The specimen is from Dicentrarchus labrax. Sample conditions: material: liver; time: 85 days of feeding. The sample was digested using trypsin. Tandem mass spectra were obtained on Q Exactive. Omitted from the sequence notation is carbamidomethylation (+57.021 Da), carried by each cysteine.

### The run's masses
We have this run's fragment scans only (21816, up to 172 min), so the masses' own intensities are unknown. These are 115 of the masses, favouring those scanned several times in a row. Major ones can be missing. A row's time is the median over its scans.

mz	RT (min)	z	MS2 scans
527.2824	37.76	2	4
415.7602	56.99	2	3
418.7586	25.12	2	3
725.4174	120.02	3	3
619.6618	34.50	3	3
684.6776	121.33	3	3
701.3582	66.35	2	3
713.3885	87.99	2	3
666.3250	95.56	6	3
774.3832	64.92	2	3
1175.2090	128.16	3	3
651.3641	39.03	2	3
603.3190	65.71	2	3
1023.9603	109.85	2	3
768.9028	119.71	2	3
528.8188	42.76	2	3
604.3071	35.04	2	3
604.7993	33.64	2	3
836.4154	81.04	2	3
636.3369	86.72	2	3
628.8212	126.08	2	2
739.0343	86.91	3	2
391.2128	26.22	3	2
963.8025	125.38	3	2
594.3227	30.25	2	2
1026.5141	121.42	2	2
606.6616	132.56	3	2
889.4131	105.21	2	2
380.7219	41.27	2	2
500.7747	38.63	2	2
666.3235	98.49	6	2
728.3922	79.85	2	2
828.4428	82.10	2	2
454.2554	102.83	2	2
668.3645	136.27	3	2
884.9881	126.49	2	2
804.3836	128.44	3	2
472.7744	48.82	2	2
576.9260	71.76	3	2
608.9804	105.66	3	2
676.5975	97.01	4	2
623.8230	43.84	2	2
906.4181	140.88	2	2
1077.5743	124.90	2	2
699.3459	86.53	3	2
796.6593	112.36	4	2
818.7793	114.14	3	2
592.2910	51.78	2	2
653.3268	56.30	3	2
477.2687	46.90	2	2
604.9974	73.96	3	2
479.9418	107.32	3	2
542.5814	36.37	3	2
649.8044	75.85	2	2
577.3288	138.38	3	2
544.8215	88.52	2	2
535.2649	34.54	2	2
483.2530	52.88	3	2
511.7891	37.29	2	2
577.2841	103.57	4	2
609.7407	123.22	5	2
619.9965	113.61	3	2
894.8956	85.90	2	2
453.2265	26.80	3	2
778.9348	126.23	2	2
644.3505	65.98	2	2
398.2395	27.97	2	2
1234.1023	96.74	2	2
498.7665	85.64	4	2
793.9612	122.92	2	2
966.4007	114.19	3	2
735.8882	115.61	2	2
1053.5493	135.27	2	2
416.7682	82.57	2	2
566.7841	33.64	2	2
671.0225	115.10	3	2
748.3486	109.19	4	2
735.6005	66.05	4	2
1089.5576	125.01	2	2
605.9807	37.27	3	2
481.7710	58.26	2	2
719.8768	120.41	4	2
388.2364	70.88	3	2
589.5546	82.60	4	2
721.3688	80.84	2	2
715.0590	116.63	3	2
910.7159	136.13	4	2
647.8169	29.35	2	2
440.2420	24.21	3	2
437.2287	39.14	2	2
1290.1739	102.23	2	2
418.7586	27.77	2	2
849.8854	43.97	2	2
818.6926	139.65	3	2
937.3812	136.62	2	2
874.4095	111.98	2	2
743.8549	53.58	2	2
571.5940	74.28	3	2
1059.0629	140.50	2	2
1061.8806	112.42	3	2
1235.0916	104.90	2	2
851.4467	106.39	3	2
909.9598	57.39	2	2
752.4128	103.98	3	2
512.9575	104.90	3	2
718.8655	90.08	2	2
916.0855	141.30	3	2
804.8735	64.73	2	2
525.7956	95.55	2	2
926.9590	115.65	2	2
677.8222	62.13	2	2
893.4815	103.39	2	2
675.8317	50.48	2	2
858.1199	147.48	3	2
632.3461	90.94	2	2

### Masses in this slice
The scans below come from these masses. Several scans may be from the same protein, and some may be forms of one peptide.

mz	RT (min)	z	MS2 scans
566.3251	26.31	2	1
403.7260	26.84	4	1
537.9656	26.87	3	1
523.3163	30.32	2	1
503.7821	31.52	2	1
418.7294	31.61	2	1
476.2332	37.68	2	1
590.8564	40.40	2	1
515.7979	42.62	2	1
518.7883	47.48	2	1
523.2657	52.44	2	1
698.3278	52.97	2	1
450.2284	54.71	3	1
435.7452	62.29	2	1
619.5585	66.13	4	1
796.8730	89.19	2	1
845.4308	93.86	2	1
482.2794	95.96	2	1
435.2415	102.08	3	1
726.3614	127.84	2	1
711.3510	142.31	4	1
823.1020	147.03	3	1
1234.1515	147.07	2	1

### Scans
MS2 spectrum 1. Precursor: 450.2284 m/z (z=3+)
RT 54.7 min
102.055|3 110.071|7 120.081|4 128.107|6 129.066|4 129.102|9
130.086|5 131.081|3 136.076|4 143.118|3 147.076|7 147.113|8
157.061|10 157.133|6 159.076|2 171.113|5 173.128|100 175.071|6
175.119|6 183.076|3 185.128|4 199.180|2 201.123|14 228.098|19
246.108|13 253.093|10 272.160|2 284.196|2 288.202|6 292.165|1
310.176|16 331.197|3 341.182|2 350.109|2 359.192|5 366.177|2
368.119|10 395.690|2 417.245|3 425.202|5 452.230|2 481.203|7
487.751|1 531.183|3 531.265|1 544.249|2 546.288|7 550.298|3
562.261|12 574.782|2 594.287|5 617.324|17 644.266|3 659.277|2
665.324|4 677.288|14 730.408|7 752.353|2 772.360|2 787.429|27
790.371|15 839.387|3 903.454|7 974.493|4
Suggested sequence: SLSSALIDHDYK
Estimated probability: 99%
From: Serine hydroxymethyltransferase (A0A8P4GJ62)
Assigned peaks:
110.071,imm(H)
129.102,y1-H2O
130.086,y1-NH3
131.081,internal SA-CO
136.076,imm(Y)
147.076,y2-NH3++
147.113,y1
157.061,internal SS-H2O
157.133,internal AL-CO
159.076,internal SA
173.128,a2
175.071,internal SS
185.128,internal AL
201.123,b2
228.098,internal SSA-H2O
246.108,internal SSA
253.093,internal DH
272.160,internal SAL
292.165,y2-H2O
310.176,y2
359.192,internal LSSA
366.177,internal IDH
368.119,internal DHD
395.690,y6++
425.202,y3
452.230,y7++
481.203,internal IDHD
487.751,y8++
531.183,internal DHDY
531.265,y9++
544.249,y4-H2O
562.261,y4
574.782,y10++
659.277,y5-H2O
677.288,y5
772.360,y6-H2O
790.371,y6
903.454,y7
974.493,y8

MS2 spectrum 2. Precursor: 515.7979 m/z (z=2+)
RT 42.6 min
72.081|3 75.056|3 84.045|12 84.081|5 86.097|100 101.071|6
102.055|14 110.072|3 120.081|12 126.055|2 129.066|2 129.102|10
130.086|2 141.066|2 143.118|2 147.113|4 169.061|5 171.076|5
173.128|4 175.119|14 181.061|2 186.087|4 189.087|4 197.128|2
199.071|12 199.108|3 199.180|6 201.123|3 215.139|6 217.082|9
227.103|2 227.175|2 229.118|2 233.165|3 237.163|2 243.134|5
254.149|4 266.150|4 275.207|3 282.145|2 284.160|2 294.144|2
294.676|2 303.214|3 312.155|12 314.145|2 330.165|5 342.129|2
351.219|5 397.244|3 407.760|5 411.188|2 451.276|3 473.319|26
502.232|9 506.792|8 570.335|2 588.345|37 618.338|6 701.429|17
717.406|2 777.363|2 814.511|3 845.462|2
Suggested sequence: ESILDGLKR
Estimated probability: 50%
Other possibilities: ESLIDGIKR - 50%
From: adenosylhomocysteinase (ahcy, A0A8C4GPH7)
Assigned peaks under the best match:
84.045,imm(E-H2O)
84.081,imm(K-NH3)
86.097,imm(L/I)
102.055,a1
173.128,internal SI-CO
175.119,y1
189.087,a2
199.071,b2-H2O
199.180,internal IL-CO
201.123,internal SI
217.082,b2
227.175,internal IL
229.118,internal LD
237.163,y4++
294.676,y5++
303.214,y2
312.155,b3-H2O
330.165,b3
351.219,y6++
407.760,y7++
451.276,y8++
473.319,y4
506.792,precursor-H2O++
570.335,y5-H2O
588.345,y5
701.429,y6
814.511,y7

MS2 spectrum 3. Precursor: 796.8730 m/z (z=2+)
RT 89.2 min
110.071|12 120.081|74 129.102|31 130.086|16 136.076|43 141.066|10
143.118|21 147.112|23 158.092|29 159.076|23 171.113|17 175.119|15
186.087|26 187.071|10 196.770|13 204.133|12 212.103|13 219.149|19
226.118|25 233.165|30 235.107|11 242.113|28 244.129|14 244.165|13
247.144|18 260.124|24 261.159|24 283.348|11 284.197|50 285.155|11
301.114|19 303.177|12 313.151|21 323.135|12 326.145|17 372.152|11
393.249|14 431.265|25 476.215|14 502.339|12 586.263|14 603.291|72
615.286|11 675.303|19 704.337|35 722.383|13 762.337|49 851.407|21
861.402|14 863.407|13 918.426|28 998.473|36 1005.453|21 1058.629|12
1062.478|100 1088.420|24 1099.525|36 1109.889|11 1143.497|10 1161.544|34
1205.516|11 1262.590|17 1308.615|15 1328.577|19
Suggested sequence: TGTAYTFFTPNNMK
Estimated probability: 98%
From: RNA helicase (LOC127354275, A0A8C4HW79)
Assigned peaks:
120.081,imm(F)
129.102,y1-H2O
130.086,y1-NH3
136.076,imm(Y)
141.066,b2-H2O
147.112,y1
159.076,b2
242.113,b3-H2O
260.124,b3
313.151,b4-H2O
326.145,internal PNN
476.215,b5-H2O
586.263,y5-NH3
603.291,y5
704.337,y6
851.407,y7
998.473,y8
1099.525,y9
1262.590,y10

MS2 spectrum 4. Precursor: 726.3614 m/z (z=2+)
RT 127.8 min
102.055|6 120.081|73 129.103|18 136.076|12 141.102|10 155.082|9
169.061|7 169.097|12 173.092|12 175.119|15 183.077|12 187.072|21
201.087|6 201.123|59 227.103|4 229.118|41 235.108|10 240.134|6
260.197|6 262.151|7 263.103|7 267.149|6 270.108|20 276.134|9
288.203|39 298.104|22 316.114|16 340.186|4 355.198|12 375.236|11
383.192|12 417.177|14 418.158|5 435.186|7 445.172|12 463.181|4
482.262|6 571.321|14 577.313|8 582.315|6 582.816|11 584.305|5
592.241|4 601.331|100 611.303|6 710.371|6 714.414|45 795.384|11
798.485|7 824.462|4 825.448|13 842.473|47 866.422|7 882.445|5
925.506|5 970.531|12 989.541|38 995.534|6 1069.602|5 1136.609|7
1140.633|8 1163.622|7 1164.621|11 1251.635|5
Suggested sequence: EADFFQLPELSR
Estimated probability: 99%
From: Potassium channel tetramerisation domain containing 12.2 (A0A8C4IH18)
Assigned peaks:
102.055,a1
120.081,imm(F)
173.092,a2
175.119,y1
183.077,b2-H2O
187.072,internal AD
201.087,b2
201.123,internal LS
227.103,internal PE
235.108,internal DF-CO
262.151,y2
263.103,internal DF
276.134,internal FQ
298.104,b3-H2O
316.114,b3
340.186,internal LPE
375.236,y3
435.186,a4
445.172,b4-H2O
463.181,b4
584.305,y5-NH3
592.241,b5-H2O
601.331,y5
714.414,y6
824.462,y7-H2O
825.448,y7-NH3
842.473,y7
989.541,y8
1136.609,y9
1251.635,y10
Probably co-isolated: DIVPGDIVEVAVGDKVPADIR (3+, m/z 726.40): b2 229.118, y2 288.203, b5 482.262, y5 571.321, b7 710.371, y7 798.485, y9 970.531, y10 1069.602, y11 1140.633

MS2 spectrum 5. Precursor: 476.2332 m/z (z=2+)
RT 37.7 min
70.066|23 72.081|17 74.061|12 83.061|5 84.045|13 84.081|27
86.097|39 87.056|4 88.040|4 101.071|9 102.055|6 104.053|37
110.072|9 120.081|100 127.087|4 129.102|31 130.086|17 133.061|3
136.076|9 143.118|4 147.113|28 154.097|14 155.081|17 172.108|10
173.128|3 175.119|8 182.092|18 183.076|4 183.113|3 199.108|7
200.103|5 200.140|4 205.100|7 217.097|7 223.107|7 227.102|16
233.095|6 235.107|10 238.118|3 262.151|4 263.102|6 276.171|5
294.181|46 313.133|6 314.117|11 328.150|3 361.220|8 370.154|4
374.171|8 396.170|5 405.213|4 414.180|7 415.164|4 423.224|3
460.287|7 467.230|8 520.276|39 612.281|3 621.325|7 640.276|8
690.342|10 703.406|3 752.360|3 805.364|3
Suggested sequence: QAMTPEFK
Estimated probability: 99%
From: Serine hydroxymethyltransferase (A0A8P4GJ62)
Assigned peaks:
70.066,imm(P)
74.061,imm(T)
84.045,imm(E-H2O)
84.081,imm(K-NH3)
101.071,a1
102.055,imm(E)
104.053,imm(M)
120.081,imm(F)
129.102,y1-H2O
130.086,y1-NH3
147.113,y1
172.108,a2
182.092,b2-H2O
183.076,b2-NH3
199.108,internal TP
200.103,b2
205.100,internal MT-CO
227.102,internal PE
233.095,internal MT
276.171,y2-H2O
294.181,y2
313.133,b3-H2O
314.117,b3-NH3
328.150,internal TPE
374.171,internal PEF
405.213,y3-H2O
414.180,b4-H2O
415.164,b4-NH3
423.224,y3
467.230,precursor-H2O++
520.276,y4
621.325,y5
640.276,b6-H2O
752.360,y6

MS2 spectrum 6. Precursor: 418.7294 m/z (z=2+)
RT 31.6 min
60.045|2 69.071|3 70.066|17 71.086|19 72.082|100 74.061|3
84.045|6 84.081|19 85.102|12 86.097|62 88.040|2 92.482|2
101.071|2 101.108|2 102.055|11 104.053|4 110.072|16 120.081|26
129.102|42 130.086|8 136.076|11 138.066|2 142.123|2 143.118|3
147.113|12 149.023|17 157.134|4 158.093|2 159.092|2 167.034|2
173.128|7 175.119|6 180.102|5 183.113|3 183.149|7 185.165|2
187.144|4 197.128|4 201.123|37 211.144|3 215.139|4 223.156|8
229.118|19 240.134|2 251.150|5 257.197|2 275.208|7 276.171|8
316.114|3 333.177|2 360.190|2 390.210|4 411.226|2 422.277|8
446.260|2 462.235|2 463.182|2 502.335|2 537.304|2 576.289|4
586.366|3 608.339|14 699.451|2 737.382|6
Suggested sequence: VEADFKK
Estimated probability: 99%
From: Serine hydroxymethyltransferase (A0A8P4GJ62)
Assigned peaks:
72.082,imm(V)
84.045,imm(E-H2O)
84.081,imm(K-NH3)
88.040,imm(D)
101.108,imm(K)
102.055,imm(E)
120.081,imm(F)
129.102,y1-H2O
130.086,y1-NH3
147.113,y1
201.123,a2
229.118,b2
257.197,y2-H2O
275.208,y2
276.171,internal FK
316.114,internal EAD
360.190,y6-H2O++
422.277,y3
462.235,internal ADFK
463.182,internal EADF
537.304,y4
608.339,y5
737.382,y6

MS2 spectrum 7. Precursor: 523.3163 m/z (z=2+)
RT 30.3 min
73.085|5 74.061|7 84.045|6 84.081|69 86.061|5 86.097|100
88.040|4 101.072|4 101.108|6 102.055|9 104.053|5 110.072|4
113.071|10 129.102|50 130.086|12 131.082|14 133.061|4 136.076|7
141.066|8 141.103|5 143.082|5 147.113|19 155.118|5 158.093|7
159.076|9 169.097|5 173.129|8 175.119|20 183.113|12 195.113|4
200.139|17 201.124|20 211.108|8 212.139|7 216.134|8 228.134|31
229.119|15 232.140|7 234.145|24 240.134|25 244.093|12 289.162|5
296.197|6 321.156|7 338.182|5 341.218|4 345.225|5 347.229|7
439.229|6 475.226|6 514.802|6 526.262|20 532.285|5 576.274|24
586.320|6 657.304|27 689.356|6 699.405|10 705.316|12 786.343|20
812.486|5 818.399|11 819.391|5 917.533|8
Suggested sequence: KGETGLLLSK
Estimated probability: 99%
From: long-chain-fatty-acid--CoA ligase (A0A8P4GLC7)
Assigned peaks:
74.061,imm(T)
84.045,imm(E-H2O)
84.081,imm(K-NH3)
86.097,imm(L/I)
101.108,a1
102.055,imm(E)
129.102,y1-H2O
130.086,y1-NH3
147.113,y1
169.097,b2-NH3
216.134,y2-H2O
234.145,y2
347.229,y3
514.802,precursor-NH3++
586.320,b6
699.405,b7
812.486,b8
917.533,y9

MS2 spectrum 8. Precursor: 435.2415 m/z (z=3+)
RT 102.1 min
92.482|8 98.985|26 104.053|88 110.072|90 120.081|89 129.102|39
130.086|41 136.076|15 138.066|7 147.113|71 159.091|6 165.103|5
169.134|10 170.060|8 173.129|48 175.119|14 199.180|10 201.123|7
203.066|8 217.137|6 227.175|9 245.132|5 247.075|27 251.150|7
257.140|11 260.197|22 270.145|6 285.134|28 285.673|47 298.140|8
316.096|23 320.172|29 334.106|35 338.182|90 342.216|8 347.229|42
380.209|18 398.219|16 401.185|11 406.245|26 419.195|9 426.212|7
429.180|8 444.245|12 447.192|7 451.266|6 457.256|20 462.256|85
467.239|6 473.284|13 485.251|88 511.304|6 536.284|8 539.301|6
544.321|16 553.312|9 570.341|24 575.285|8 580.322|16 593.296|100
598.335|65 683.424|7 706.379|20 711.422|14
Suggested sequence: SLHFLLMDSIK
Estimated probability: 99%
From: NAD(P)(+)--arginine ADP-ribosyltransferase (A0A8C4E7F5)
Assigned peaks:
104.053,imm(M)
110.072,imm(H)
120.081,imm(F)
129.102,y1-H2O
130.086,y1-NH3
147.113,y1
173.129,a2
199.180,internal LL-CO
201.123,b2
203.066,internal DS
217.137,internal LM-CO
227.175,internal LL
245.132,internal LM
247.075,internal MD
251.150,internal LH
257.140,internal HF-CO
260.197,y2
285.134,internal HF
316.096,internal MDS-H2O
320.172,b3-H2O
334.106,internal MDS
338.182,b3
347.229,y3
398.219,internal LHF
444.245,y4-H2O
447.192,internal LMDS
457.256,a4
462.256,y4
467.239,b4-H2O
485.251,b4
511.304,internal LHFL
570.341,a5
575.285,y5-H2O
580.322,b5-H2O
593.296,y5
598.335,b5
683.424,a6
706.379,y6
711.422,b6

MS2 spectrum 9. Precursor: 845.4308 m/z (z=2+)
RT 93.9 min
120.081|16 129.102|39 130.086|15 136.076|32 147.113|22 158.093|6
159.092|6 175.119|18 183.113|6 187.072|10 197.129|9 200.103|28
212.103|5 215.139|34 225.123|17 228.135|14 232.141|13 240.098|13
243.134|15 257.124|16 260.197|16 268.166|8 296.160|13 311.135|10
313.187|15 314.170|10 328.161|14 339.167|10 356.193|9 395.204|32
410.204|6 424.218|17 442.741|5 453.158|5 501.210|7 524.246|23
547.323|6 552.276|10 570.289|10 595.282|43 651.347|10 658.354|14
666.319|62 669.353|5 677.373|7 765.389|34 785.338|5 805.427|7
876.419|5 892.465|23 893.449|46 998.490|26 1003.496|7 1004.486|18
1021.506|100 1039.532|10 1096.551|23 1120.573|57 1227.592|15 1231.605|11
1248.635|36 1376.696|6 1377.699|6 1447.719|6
Suggested sequence: ELAQQVQQVAAEYGR
Estimated probability: 99%
From: RNA helicase (LOC127354275, A0A8C4HW79)
Assigned peaks:
136.076,imm(Y)
158.093,y1-NH3
175.119,y1
200.103,internal AQ
215.139,a2
225.123,b2-H2O
228.135,internal QV
232.141,y2
243.134,b2
257.124,internal QQ
296.160,b3-H2O
313.187,internal LAQ
314.170,b3
328.161,internal AQQ
356.193,internal QQV
395.204,y3
424.218,b4-H2O
524.246,y4
552.276,b5-H2O
570.289,b5
595.282,y5
651.347,b6-H2O
666.319,y6
669.353,b6
765.389,y7
876.419,y8-NH3
893.449,y8
1003.496,y9-H2O
1004.486,y9-NH3
1021.506,y9
1120.573,y10
1231.605,y11-NH3
1248.635,y11
1376.696,y12
1377.699,y12 M+1
1447.719,y13
Probably co-isolated: GGYNAMGFSQGGQFLR (2+, m/z 845.39): y6 677.373, y7 805.427, y8 892.465, y9 1039.532, y10 1096.551, y11 1227.592

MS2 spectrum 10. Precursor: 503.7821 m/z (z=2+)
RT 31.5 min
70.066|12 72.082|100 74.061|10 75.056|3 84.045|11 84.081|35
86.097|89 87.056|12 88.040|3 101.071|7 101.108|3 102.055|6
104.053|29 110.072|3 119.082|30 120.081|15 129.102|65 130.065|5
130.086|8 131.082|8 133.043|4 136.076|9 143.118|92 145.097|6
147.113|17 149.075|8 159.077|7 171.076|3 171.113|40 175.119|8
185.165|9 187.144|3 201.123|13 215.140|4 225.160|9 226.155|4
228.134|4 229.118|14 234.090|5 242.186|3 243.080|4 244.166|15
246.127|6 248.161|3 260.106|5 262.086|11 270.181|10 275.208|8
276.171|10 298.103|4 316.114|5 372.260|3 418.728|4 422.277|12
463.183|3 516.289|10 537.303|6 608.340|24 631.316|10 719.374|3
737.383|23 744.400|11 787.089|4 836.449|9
Compared with scan 6, this peptide measures about 170.11 Da heavier. Recurring here: that scan's y1, y2, y3, y4, y5 and y6.
Suggested sequence: GLVEADFKK
Estimated probability: 99%
From: Serine hydroxymethyltransferase (A0A8P4GJ62)
Assigned peaks:
72.082,imm(V)
84.045,imm(E-H2O)
84.081,imm(K-NH3)
86.097,imm(L/I)
88.040,imm(D)
101.108,imm(K)
102.055,imm(E)
120.081,imm(F)
129.102,y1-H2O
130.086,y1-NH3
143.118,a2
147.113,y1
171.113,b2
201.123,internal VE-CO
229.118,internal VE
242.186,a3
270.181,b3
275.208,y2
276.171,internal FK
298.103,internal EAD-H2O
316.114,internal EAD
418.728,y7++
422.277,y3
463.183,internal EADF
537.303,y4
608.340,y5
719.374,y6-H2O
737.383,y6
836.449,y7

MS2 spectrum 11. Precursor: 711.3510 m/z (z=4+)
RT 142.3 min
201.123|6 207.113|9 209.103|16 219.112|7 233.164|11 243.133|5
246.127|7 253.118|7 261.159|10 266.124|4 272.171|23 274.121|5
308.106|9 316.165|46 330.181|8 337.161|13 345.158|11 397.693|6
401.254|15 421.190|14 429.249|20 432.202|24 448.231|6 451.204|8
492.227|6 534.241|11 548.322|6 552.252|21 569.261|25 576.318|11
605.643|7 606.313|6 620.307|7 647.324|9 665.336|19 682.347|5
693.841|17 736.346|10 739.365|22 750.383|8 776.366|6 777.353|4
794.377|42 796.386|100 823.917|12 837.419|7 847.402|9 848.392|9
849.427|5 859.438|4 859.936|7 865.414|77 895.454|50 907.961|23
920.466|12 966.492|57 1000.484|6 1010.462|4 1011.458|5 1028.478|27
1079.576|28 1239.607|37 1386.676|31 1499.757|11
Suggested sequence: AHQNTLEAYPAFLFCLAVGGLHCPR
Estimated probability: 99%
From: Glutathione S-transferase 3, mitochondrial (mgst3a, A0A8C4FA87)
Assigned peaks:
209.103,b2
219.112,internal AF
233.164,internal FL-CO
243.133,internal LE
246.127,internal CL-CO
261.159,internal FL
266.124,internal HQ
272.171,y2
274.121,internal CL
308.106,internal FC
316.165,internal PAF
337.161,b3
345.158,internal CLA
397.693,b7++
421.190,internal LFC
429.249,internal PAFL
432.202,y3
448.231,y8++
451.204,b4
492.227,internal FCLA
534.241,b5-H2O
552.252,b5
569.261,y4
576.318,internal PAFLF
605.643,y16+++
620.307,y11++
647.324,b6-H2O
665.336,b6
682.347,y5
693.841,y12++
736.346,internal PAFLFC
739.365,y6
750.383,y13++
776.366,b7-H2O
777.353,b7-NH3
794.377,b7
796.386,y7
823.917,y14++
837.419,a8
847.402,b8-H2O
848.392,b8-NH3
859.438,y15++
859.936,y15++ M+1
865.414,b8
895.454,y8
907.961,y16++
966.492,y9
1000.484,a9
1010.462,b9-H2O
1011.458,b9-NH3
1028.478,b9
1079.576,y10
1239.607,y11
1386.676,y12
1499.757,y13

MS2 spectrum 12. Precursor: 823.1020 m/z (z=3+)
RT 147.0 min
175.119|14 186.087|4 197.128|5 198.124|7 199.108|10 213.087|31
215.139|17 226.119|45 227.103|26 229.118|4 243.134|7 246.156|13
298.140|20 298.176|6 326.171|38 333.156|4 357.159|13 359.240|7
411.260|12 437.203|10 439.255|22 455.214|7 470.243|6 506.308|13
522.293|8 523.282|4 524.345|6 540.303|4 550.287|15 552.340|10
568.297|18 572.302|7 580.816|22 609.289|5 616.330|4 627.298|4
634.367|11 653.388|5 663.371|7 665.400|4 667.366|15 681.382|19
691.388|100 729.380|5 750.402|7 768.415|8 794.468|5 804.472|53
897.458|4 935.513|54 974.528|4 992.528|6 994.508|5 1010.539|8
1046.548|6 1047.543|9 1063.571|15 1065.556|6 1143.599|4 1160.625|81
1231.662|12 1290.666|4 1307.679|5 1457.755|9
Suggested sequence: ELPDLILDTPEAPQMLGQFIAR
Estimated probability: 99%
From: Programmed cell death protein 4 (pdcd4a, A0A8C4ED26)
Assigned peaks:
175.119,y1
186.087,internal GQ
198.124,internal PQ-CO
199.108,internal TP
213.087,internal PD
215.139,a2
226.119,internal PQ
227.103,internal PE
229.118,internal DL
243.134,b2
246.156,y2
298.140,internal PEA
326.171,internal LPD
333.156,internal GQF
357.159,internal PQM
359.240,y3
437.203,b4-H2O
439.255,internal LPDL
455.214,b4
470.243,internal PQML
506.308,y4
540.303,a5
550.287,b5-H2O
552.340,internal PDLIL
568.297,b5
572.302,y10-NH3++
580.816,y10++
616.330,y11++
634.367,y5
653.388,a6
663.371,b6-H2O
667.366,internal PDLILD
681.382,b6
691.388,y6
729.380,y13++
794.468,b7
804.472,y7
935.513,y8
992.528,b9-H2O
1010.539,b9
1046.548,y9-NH3
1063.571,y9
1143.599,y10-NH3
1160.625,y10
1231.662,y11
1307.679,b12
1457.755,y13

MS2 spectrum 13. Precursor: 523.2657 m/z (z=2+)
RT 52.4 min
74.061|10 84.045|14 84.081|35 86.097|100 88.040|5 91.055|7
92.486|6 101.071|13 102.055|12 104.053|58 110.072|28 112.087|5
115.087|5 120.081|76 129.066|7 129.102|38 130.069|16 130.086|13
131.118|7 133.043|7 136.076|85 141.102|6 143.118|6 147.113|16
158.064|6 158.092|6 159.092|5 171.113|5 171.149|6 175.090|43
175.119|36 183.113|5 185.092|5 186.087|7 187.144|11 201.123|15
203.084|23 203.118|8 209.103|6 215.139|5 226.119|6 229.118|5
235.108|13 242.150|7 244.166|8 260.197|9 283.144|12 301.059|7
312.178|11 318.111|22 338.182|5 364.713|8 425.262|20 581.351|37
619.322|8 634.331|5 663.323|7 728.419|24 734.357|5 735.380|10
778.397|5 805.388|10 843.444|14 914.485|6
Suggested sequence: MADFGVLHR
Estimated probability: 99%
From: threonine--tRNA ligase (A0A8C4H8M9)
Assigned peaks:
86.097,imm(L/I)
88.040,imm(D)
104.053,imm(M)
110.072,imm(H)
112.087,imm(R-NH3)
120.081,imm(F)
158.092,y1-NH3
175.090,a2
175.119,y1
203.084,b2
312.178,y2
318.111,b3
364.713,y6++
425.262,y3
581.351,y5
728.419,y6
734.357,b7
843.444,y7
914.485,y8

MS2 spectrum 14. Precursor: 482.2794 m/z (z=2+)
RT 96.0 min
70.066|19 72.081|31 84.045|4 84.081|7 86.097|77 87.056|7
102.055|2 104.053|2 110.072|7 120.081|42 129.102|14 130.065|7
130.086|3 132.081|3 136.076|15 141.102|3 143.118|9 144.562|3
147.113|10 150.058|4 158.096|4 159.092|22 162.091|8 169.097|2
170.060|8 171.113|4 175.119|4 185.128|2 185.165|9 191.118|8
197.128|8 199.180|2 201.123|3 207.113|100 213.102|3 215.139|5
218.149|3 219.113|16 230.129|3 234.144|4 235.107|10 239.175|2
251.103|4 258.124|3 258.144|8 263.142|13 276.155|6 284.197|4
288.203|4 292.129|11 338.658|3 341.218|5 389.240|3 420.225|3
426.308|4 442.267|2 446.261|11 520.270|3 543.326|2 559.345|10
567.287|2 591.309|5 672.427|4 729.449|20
Suggested sequence: SFGLLGLEK
Estimated probability: 99%
From: Pinin (pnn, A0A8C4IA58)
Assigned peaks:
84.045,imm(E-H2O)
84.081,imm(K-NH3)
86.097,imm(L/I)
102.055,imm(E)
120.081,imm(F)
129.102,y1-H2O
130.086,y1-NH3
143.118,internal GL-CO
147.113,y1
171.113,internal GL
207.113,a2
235.107,b2
258.144,y2-H2O
276.155,y2
284.197,internal GLL
292.129,b3
341.218,internal GLLG
389.240,y3
446.261,y4
559.345,y5
672.427,y6
729.449,y7

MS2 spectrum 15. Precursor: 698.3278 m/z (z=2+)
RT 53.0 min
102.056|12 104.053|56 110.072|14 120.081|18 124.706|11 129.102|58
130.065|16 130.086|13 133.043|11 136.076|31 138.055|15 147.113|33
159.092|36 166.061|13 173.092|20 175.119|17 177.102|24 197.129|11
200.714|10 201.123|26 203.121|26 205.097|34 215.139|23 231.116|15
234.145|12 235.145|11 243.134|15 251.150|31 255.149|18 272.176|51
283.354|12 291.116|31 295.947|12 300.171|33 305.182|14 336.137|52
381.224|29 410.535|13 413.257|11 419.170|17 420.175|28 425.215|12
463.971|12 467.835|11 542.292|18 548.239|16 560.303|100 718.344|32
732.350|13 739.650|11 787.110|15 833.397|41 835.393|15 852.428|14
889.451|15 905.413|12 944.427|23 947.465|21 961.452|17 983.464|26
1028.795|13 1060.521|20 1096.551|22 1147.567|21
Suggested sequence: GFMVQTGDPTGTGK
Estimated probability: 90%
From: Peptidyl-prolyl cis-trans isomerase (A0A8C4EVG6)
Assigned peaks:
104.053,imm(M)
120.081,imm(F)
129.102,y1-H2O
130.086,y1-NH3
147.113,y1
177.102,a2
205.097,b2
305.182,y3
336.137,b3
542.292,y6-H2O
560.303,y6
732.350,y8
833.397,y9
944.427,y10-NH3
961.452,y10
1060.521,y11

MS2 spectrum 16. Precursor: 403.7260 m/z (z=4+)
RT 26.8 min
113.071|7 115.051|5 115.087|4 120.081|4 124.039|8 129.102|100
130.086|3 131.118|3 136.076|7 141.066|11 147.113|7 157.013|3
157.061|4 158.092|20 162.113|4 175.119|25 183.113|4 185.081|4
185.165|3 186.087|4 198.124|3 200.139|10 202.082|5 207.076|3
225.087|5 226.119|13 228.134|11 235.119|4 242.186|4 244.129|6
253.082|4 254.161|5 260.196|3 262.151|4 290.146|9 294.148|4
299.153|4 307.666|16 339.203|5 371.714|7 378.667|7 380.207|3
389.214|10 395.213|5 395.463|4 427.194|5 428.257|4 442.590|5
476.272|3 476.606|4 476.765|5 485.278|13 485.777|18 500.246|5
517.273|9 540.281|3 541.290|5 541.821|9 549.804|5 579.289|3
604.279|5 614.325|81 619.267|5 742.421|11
Suggested sequence: NATDKINIKPQVDR
Estimated probability: 99%
From: adenosylhomocysteinase (ahcy, A0A8C4GPH7)
Assigned peaks:
158.092,a2
175.119,y1
186.087,b2
198.124,internal PQ-CO
200.139,internal IN-CO
226.119,internal PQ
228.134,internal IN
242.186,internal KI
244.129,internal DK
290.146,y2
299.153,y5-NH3++
307.666,y5++
371.714,y6++
389.214,y3
428.257,y7++
442.590,y11+++
476.272,y12+++
476.606,y12+++ M+1
476.765,y8-NH3++
485.278,y8++
500.246,y4-NH3
517.273,y4
541.821,y9++
614.325,y5
742.421,y6

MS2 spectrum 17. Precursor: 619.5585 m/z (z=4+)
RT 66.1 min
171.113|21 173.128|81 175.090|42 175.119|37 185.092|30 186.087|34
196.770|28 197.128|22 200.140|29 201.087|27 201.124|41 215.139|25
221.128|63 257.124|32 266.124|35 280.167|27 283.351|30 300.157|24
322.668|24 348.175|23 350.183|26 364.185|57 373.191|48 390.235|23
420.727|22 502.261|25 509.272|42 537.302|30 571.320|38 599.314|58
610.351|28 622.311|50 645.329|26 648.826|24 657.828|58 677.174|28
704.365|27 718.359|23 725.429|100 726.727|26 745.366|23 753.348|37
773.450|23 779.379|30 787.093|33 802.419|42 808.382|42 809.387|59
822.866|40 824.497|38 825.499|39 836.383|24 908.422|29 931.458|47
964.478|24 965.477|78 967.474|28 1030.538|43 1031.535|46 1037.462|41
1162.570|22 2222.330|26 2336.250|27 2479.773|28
Suggested sequence: AGHLQHTIAEGQAMVEAGHFAATK
Estimated probability: 90%
From: Spectrin beta chain (A0A8C4HT83)
Assigned peaks:
257.124,internal GQA
266.124,b3
300.157,internal VEA
322.668,b6++
364.185,b7-H2O++
373.191,b7++
390.235,y4
420.727,b8-H2O++
537.302,y5
622.311,b12++
648.826,b13-H2O++
657.828,b13++
745.366,b7
802.419,y8
809.387,y16++
931.458,y9
1030.538,y10
1031.535,y10 M+1

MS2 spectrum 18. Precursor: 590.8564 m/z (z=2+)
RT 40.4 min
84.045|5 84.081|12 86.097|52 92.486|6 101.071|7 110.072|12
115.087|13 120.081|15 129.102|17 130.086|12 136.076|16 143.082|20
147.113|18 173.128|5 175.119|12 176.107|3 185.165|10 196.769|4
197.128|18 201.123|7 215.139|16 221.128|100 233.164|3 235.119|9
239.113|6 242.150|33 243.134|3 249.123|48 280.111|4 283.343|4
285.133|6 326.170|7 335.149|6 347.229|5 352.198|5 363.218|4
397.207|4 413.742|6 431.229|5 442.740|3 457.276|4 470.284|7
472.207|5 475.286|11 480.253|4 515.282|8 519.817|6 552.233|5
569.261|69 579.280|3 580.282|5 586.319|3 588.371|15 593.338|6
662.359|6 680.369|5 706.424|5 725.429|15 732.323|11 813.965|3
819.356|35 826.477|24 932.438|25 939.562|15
Suggested sequence: AAVITHLQSLK
Estimated probability: 99%
From: long-chain-fatty-acid--CoA ligase (A0A8P4GLC7)
Assigned peaks:
84.045,imm(Q-NH3)
84.081,imm(K-NH3)
86.097,imm(L/I)
101.071,imm(Q)
110.072,imm(H)
115.087,a2
129.102,y1-H2O
130.086,y1-NH3
143.082,b2
147.113,y1
242.150,b3
347.229,y3
352.198,internal ITH
363.218,y6++
413.742,y7++
457.276,y4-H2O
470.284,y8++
475.286,y4
480.253,internal THLQ
519.817,y9++
588.371,y5
593.338,b6
706.424,b7
725.429,y6
826.477,y7
939.562,y8

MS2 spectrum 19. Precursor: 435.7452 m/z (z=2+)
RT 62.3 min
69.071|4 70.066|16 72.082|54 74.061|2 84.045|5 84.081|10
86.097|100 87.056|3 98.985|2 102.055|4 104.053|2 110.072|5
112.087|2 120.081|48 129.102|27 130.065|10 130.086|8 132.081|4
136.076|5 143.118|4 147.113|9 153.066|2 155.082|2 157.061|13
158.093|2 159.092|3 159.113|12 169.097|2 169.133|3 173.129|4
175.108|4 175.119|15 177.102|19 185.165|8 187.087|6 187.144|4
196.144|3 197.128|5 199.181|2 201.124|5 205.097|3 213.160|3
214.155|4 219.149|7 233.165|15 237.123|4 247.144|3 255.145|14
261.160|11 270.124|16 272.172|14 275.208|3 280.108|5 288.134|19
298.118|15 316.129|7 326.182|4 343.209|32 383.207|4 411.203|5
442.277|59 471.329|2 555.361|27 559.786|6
Suggested sequence: EWIVAPR
Estimated probability: 99%
From: Desmoglein 2 (LOC127373473, A0A8C4NTE9)
Assigned peaks:
70.066,imm(P)
72.082,imm(V)
84.045,imm(E-H2O)
86.097,imm(L/I)
102.055,a1
112.087,imm(R-NH3)
158.093,y1-NH3
159.092,imm(W)
169.097,internal AP
175.119,y1
185.165,internal IV-CO
213.160,internal IV
255.145,y2-NH3
272.172,y2
288.134,a2
298.118,b2-H2O
316.129,b2
326.182,y3-NH3
343.209,y3
411.203,b3-H2O
442.277,y4
555.361,y5

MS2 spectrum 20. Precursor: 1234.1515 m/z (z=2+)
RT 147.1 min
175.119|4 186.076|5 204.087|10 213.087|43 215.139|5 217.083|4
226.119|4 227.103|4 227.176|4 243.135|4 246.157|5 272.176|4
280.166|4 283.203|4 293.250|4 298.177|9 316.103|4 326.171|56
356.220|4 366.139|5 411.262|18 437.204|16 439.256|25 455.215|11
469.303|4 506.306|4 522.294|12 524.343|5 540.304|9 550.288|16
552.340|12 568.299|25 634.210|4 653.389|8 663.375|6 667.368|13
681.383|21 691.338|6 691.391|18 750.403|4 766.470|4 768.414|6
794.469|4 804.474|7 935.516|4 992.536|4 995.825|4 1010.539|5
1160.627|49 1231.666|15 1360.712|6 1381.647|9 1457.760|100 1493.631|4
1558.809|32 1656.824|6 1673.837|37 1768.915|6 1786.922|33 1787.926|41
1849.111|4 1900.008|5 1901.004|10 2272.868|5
The same neutral mass as scan 12, in a different charge state and at about the same time. Shared peaks include scan 12's y2, y4, y6, y7, y8, y10, y11 and y13.
Suggested sequence: ELPDLILDTPEAPQMLGQFIAR
Estimated probability: 99%
From: Programmed cell death protein 4 (pdcd4a, A0A8C4ED26)
Assigned peaks:
175.119,y1
213.087,internal PD
215.139,a2
217.083,internal DT
226.119,internal PQ
227.103,internal PE
227.176,internal LI
243.135,b2
246.157,y2
326.171,internal LPD
437.204,b4-H2O
439.256,internal LPDL
455.215,b4
506.306,y4
540.304,a5
550.288,b5-H2O
552.340,internal PDLIL
568.299,b5
653.389,a6
663.375,b6-H2O
667.368,internal PDLILD
681.383,b6
691.391,y6
766.470,a7
794.469,b7
804.474,y7
935.516,y8
992.536,b9-H2O
1010.539,b9
1160.627,y10
1231.666,y11
1360.712,y12
1457.760,y13
1558.809,y14
1656.824,y15-NH3
1673.837,y15
1768.915,y16-H2O
1786.922,y16
1787.926,y16 M+1
1900.008,y17
1901.004,y17 M+1

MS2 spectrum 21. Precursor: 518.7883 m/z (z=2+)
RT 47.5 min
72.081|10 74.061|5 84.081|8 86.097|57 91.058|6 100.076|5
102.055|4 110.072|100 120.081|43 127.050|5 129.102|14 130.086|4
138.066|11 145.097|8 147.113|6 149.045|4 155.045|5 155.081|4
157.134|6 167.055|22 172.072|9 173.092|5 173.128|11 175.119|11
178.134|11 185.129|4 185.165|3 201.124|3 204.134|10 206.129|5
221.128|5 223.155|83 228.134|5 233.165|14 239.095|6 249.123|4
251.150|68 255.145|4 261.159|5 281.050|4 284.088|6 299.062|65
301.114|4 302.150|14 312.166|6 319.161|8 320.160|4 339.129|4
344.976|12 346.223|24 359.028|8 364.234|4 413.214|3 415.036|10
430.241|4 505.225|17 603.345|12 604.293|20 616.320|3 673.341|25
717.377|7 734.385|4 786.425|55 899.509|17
Suggested sequence: HLLGWTGPR
Estimated probability: 99%
From: Glutathione S-transferase 3, mitochondrial (mgst3a, A0A8C4FA87)
Assigned peaks:
74.061,imm(T)
86.097,imm(L/I)
110.072,imm(H)
155.081,internal GP
175.119,y1
223.155,a2
251.150,b2
255.145,y2-NH3
312.166,y3-NH3
346.223,b3-H2O
364.234,b3
413.214,y4-NH3
430.241,y4
616.320,y5
673.341,y6
786.425,y7
899.509,y8

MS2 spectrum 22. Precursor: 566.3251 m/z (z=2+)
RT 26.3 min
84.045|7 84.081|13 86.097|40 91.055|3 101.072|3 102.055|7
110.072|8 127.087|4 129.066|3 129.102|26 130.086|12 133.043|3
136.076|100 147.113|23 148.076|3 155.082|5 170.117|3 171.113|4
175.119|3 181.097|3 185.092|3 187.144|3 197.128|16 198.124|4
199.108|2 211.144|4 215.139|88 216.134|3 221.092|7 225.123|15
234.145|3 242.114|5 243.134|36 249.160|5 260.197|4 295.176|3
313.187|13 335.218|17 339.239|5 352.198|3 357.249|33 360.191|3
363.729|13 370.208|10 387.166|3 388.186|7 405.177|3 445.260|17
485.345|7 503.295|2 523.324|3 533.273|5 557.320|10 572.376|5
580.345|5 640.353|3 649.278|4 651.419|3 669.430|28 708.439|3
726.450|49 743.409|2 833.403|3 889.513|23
Suggested sequence: ELYGPSKPLK
Estimated probability: 99%
From: adenosylhomocysteinase (ahcy, A0A8C4GPH7)
Assigned peaks:
84.045,imm(E-H2O)
84.081,imm(K-NH3)
86.097,imm(L/I)
102.055,a1
127.087,internal GP-CO
129.102,y1-H2O
130.086,y1-NH3
136.076,imm(Y)
147.113,y1
155.082,internal GP
185.092,internal PS
198.124,internal SK-H2O
211.144,internal PL
215.139,a2
216.134,internal SK
221.092,internal YG
225.123,b2-H2O
242.114,internal GPS
243.134,b2
260.197,y2
295.176,internal PSK-H2O
313.187,internal PSK
335.218,y6++
339.239,y3-H2O
357.249,y3
363.729,y7++
370.208,internal GPSK
388.186,b3-H2O
405.177,internal YGPS
445.260,y8++
485.345,y4
523.324,internal PSKPL
557.320,precursor-H2O++
572.376,y5
651.419,y6-H2O
669.430,y6
708.439,y7-H2O
726.450,y7
889.513,y8

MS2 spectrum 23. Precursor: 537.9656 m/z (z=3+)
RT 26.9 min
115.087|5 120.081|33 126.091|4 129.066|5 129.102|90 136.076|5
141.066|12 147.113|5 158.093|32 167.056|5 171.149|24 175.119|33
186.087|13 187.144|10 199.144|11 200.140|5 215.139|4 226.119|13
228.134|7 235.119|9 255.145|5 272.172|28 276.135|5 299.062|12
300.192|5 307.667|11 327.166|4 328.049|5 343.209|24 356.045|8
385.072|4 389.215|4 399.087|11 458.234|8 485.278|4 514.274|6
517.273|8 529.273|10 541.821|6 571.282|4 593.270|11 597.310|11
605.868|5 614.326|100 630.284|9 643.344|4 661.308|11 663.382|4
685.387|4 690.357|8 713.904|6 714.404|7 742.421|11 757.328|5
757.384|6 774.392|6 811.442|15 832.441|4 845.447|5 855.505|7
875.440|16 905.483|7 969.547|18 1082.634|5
Same neutral mass as scan 16, at another charge and at about the same time. Recurring here: that scan's y1, y3, y4, y5, y5++, y6, y8++ and y9++.
Suggested sequence: NATDKINIKPQVDR
Estimated probability: 99%
From: adenosylhomocysteinase (ahcy, A0A8C4GPH7)
Assigned peaks:
158.093,a2
175.119,y1
186.087,b2
307.667,y5++
389.215,y3
485.278,y8++
517.273,y4
541.821,y9++
605.868,y10++
614.326,y5
643.344,b6
663.382,y11++
713.904,y12++
714.404,y12++ M+1
742.421,y6
757.384,b7
855.505,y7
969.547,y8
1082.634,y9

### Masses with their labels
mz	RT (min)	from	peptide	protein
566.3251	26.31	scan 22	ELYGPSKPLK	ahcy
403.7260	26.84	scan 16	NATDKINIKPQVDR	ahcy
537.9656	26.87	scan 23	NATDKINIKPQVDR	ahcy
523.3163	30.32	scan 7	KGETGLLLSK	long-chain-fatty-acid--CoA ligase (A0A8P4GLC7)
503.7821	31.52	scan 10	GLVEADFKK	Serine hydroxymethyltransferase (A0A8P4GJ62)
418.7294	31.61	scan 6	VEADFKK	Serine hydroxymethyltransferase (A0A8P4GJ62)
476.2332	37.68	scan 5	QAMTPEFK	Serine hydroxymethyltransferase (A0A8P4GJ62)
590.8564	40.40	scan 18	AAVITHLQSLK	long-chain-fatty-acid--CoA ligase (A0A8P4GLC7)
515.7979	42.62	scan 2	ESILDGLKR (I or L uncertain)	ahcy
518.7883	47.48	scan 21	HLLGWTGPR	mgst3a
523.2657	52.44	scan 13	MADFGVLHR	threonine--tRNA ligase (A0A8C4H8M9)
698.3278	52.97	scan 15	GFMVQTGDPTGTGK	Peptidyl-prolyl cis-trans isomerase (A0A8C4EVG6)
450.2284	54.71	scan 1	SLSSALIDHDYK	Serine hydroxymethyltransferase (A0A8P4GJ62)
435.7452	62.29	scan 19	EWIVAPR	Desmoglein 2 (A0A8C4NTE9)
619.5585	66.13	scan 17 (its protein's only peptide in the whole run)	AGHLQHTIAEGQAMVEAGHFAATK	Spectrin beta chain (A0A8C4HT83) (rests on one peptide)
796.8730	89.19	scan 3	TGTAYTFFTPNNMK	RNA helicase (A0A8C4HW79)
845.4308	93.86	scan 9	ELAQQVQQVAAEYGR	RNA helicase (A0A8C4HW79)
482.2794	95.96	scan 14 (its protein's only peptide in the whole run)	SFGLLGLEK	pnn (rests on one peptide)
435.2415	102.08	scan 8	SLHFLLMDSIK	NAD(P)(+)--arginine ADP-ribosyltransferase (A0A8C4E7F5)
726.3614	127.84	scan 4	EADFFQLPELSR	Potassium channel tetramerisation domain containing 12.2 (A0A8C4IH18)
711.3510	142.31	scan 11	AHQNTLEAYPAFLFCLAVGGLHCPR	mgst3a
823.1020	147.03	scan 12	ELPDLILDTPEAPQMLGQFIAR	pdcd4a
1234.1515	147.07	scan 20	ELPDLILDTPEAPQMLGQFIAR	pdcd4a

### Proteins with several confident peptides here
- Scans 1, 5, 6 and 10: 4 peptides of Serine hydroxymethyltransferase (A0A8P4GJ62). These scans cover residues 319-326, 338-349 and 413-421 of its 485 residues.
- Scans 2, 16, 22 and 23: 3 peptides of adenosylhomocysteinase (ahcy, A0A8C4GPH7). These scans cover residues 37-46, 198-206 and 315-328 of its 433 residues.
- Scans 3 and 9: 2 peptides of RNA helicase (LOC127354275, A0A8C4HW79). These scans cover residues 182-196 and 442-455 of its 635 residues.
- Scans 7 and 18: 2 peptides of long-chain-fatty-acid--CoA ligase (A0A8P4GLC7). These scans cover residues 250-260 and 428-437 of its 629 residues.
- Scans 11 and 21: 2 peptides of Glutathione S-transferase 3, mitochondrial (mgst3a, A0A8C4FA87). These scans cover residues 170-194 and 245-253 of its 263 residues.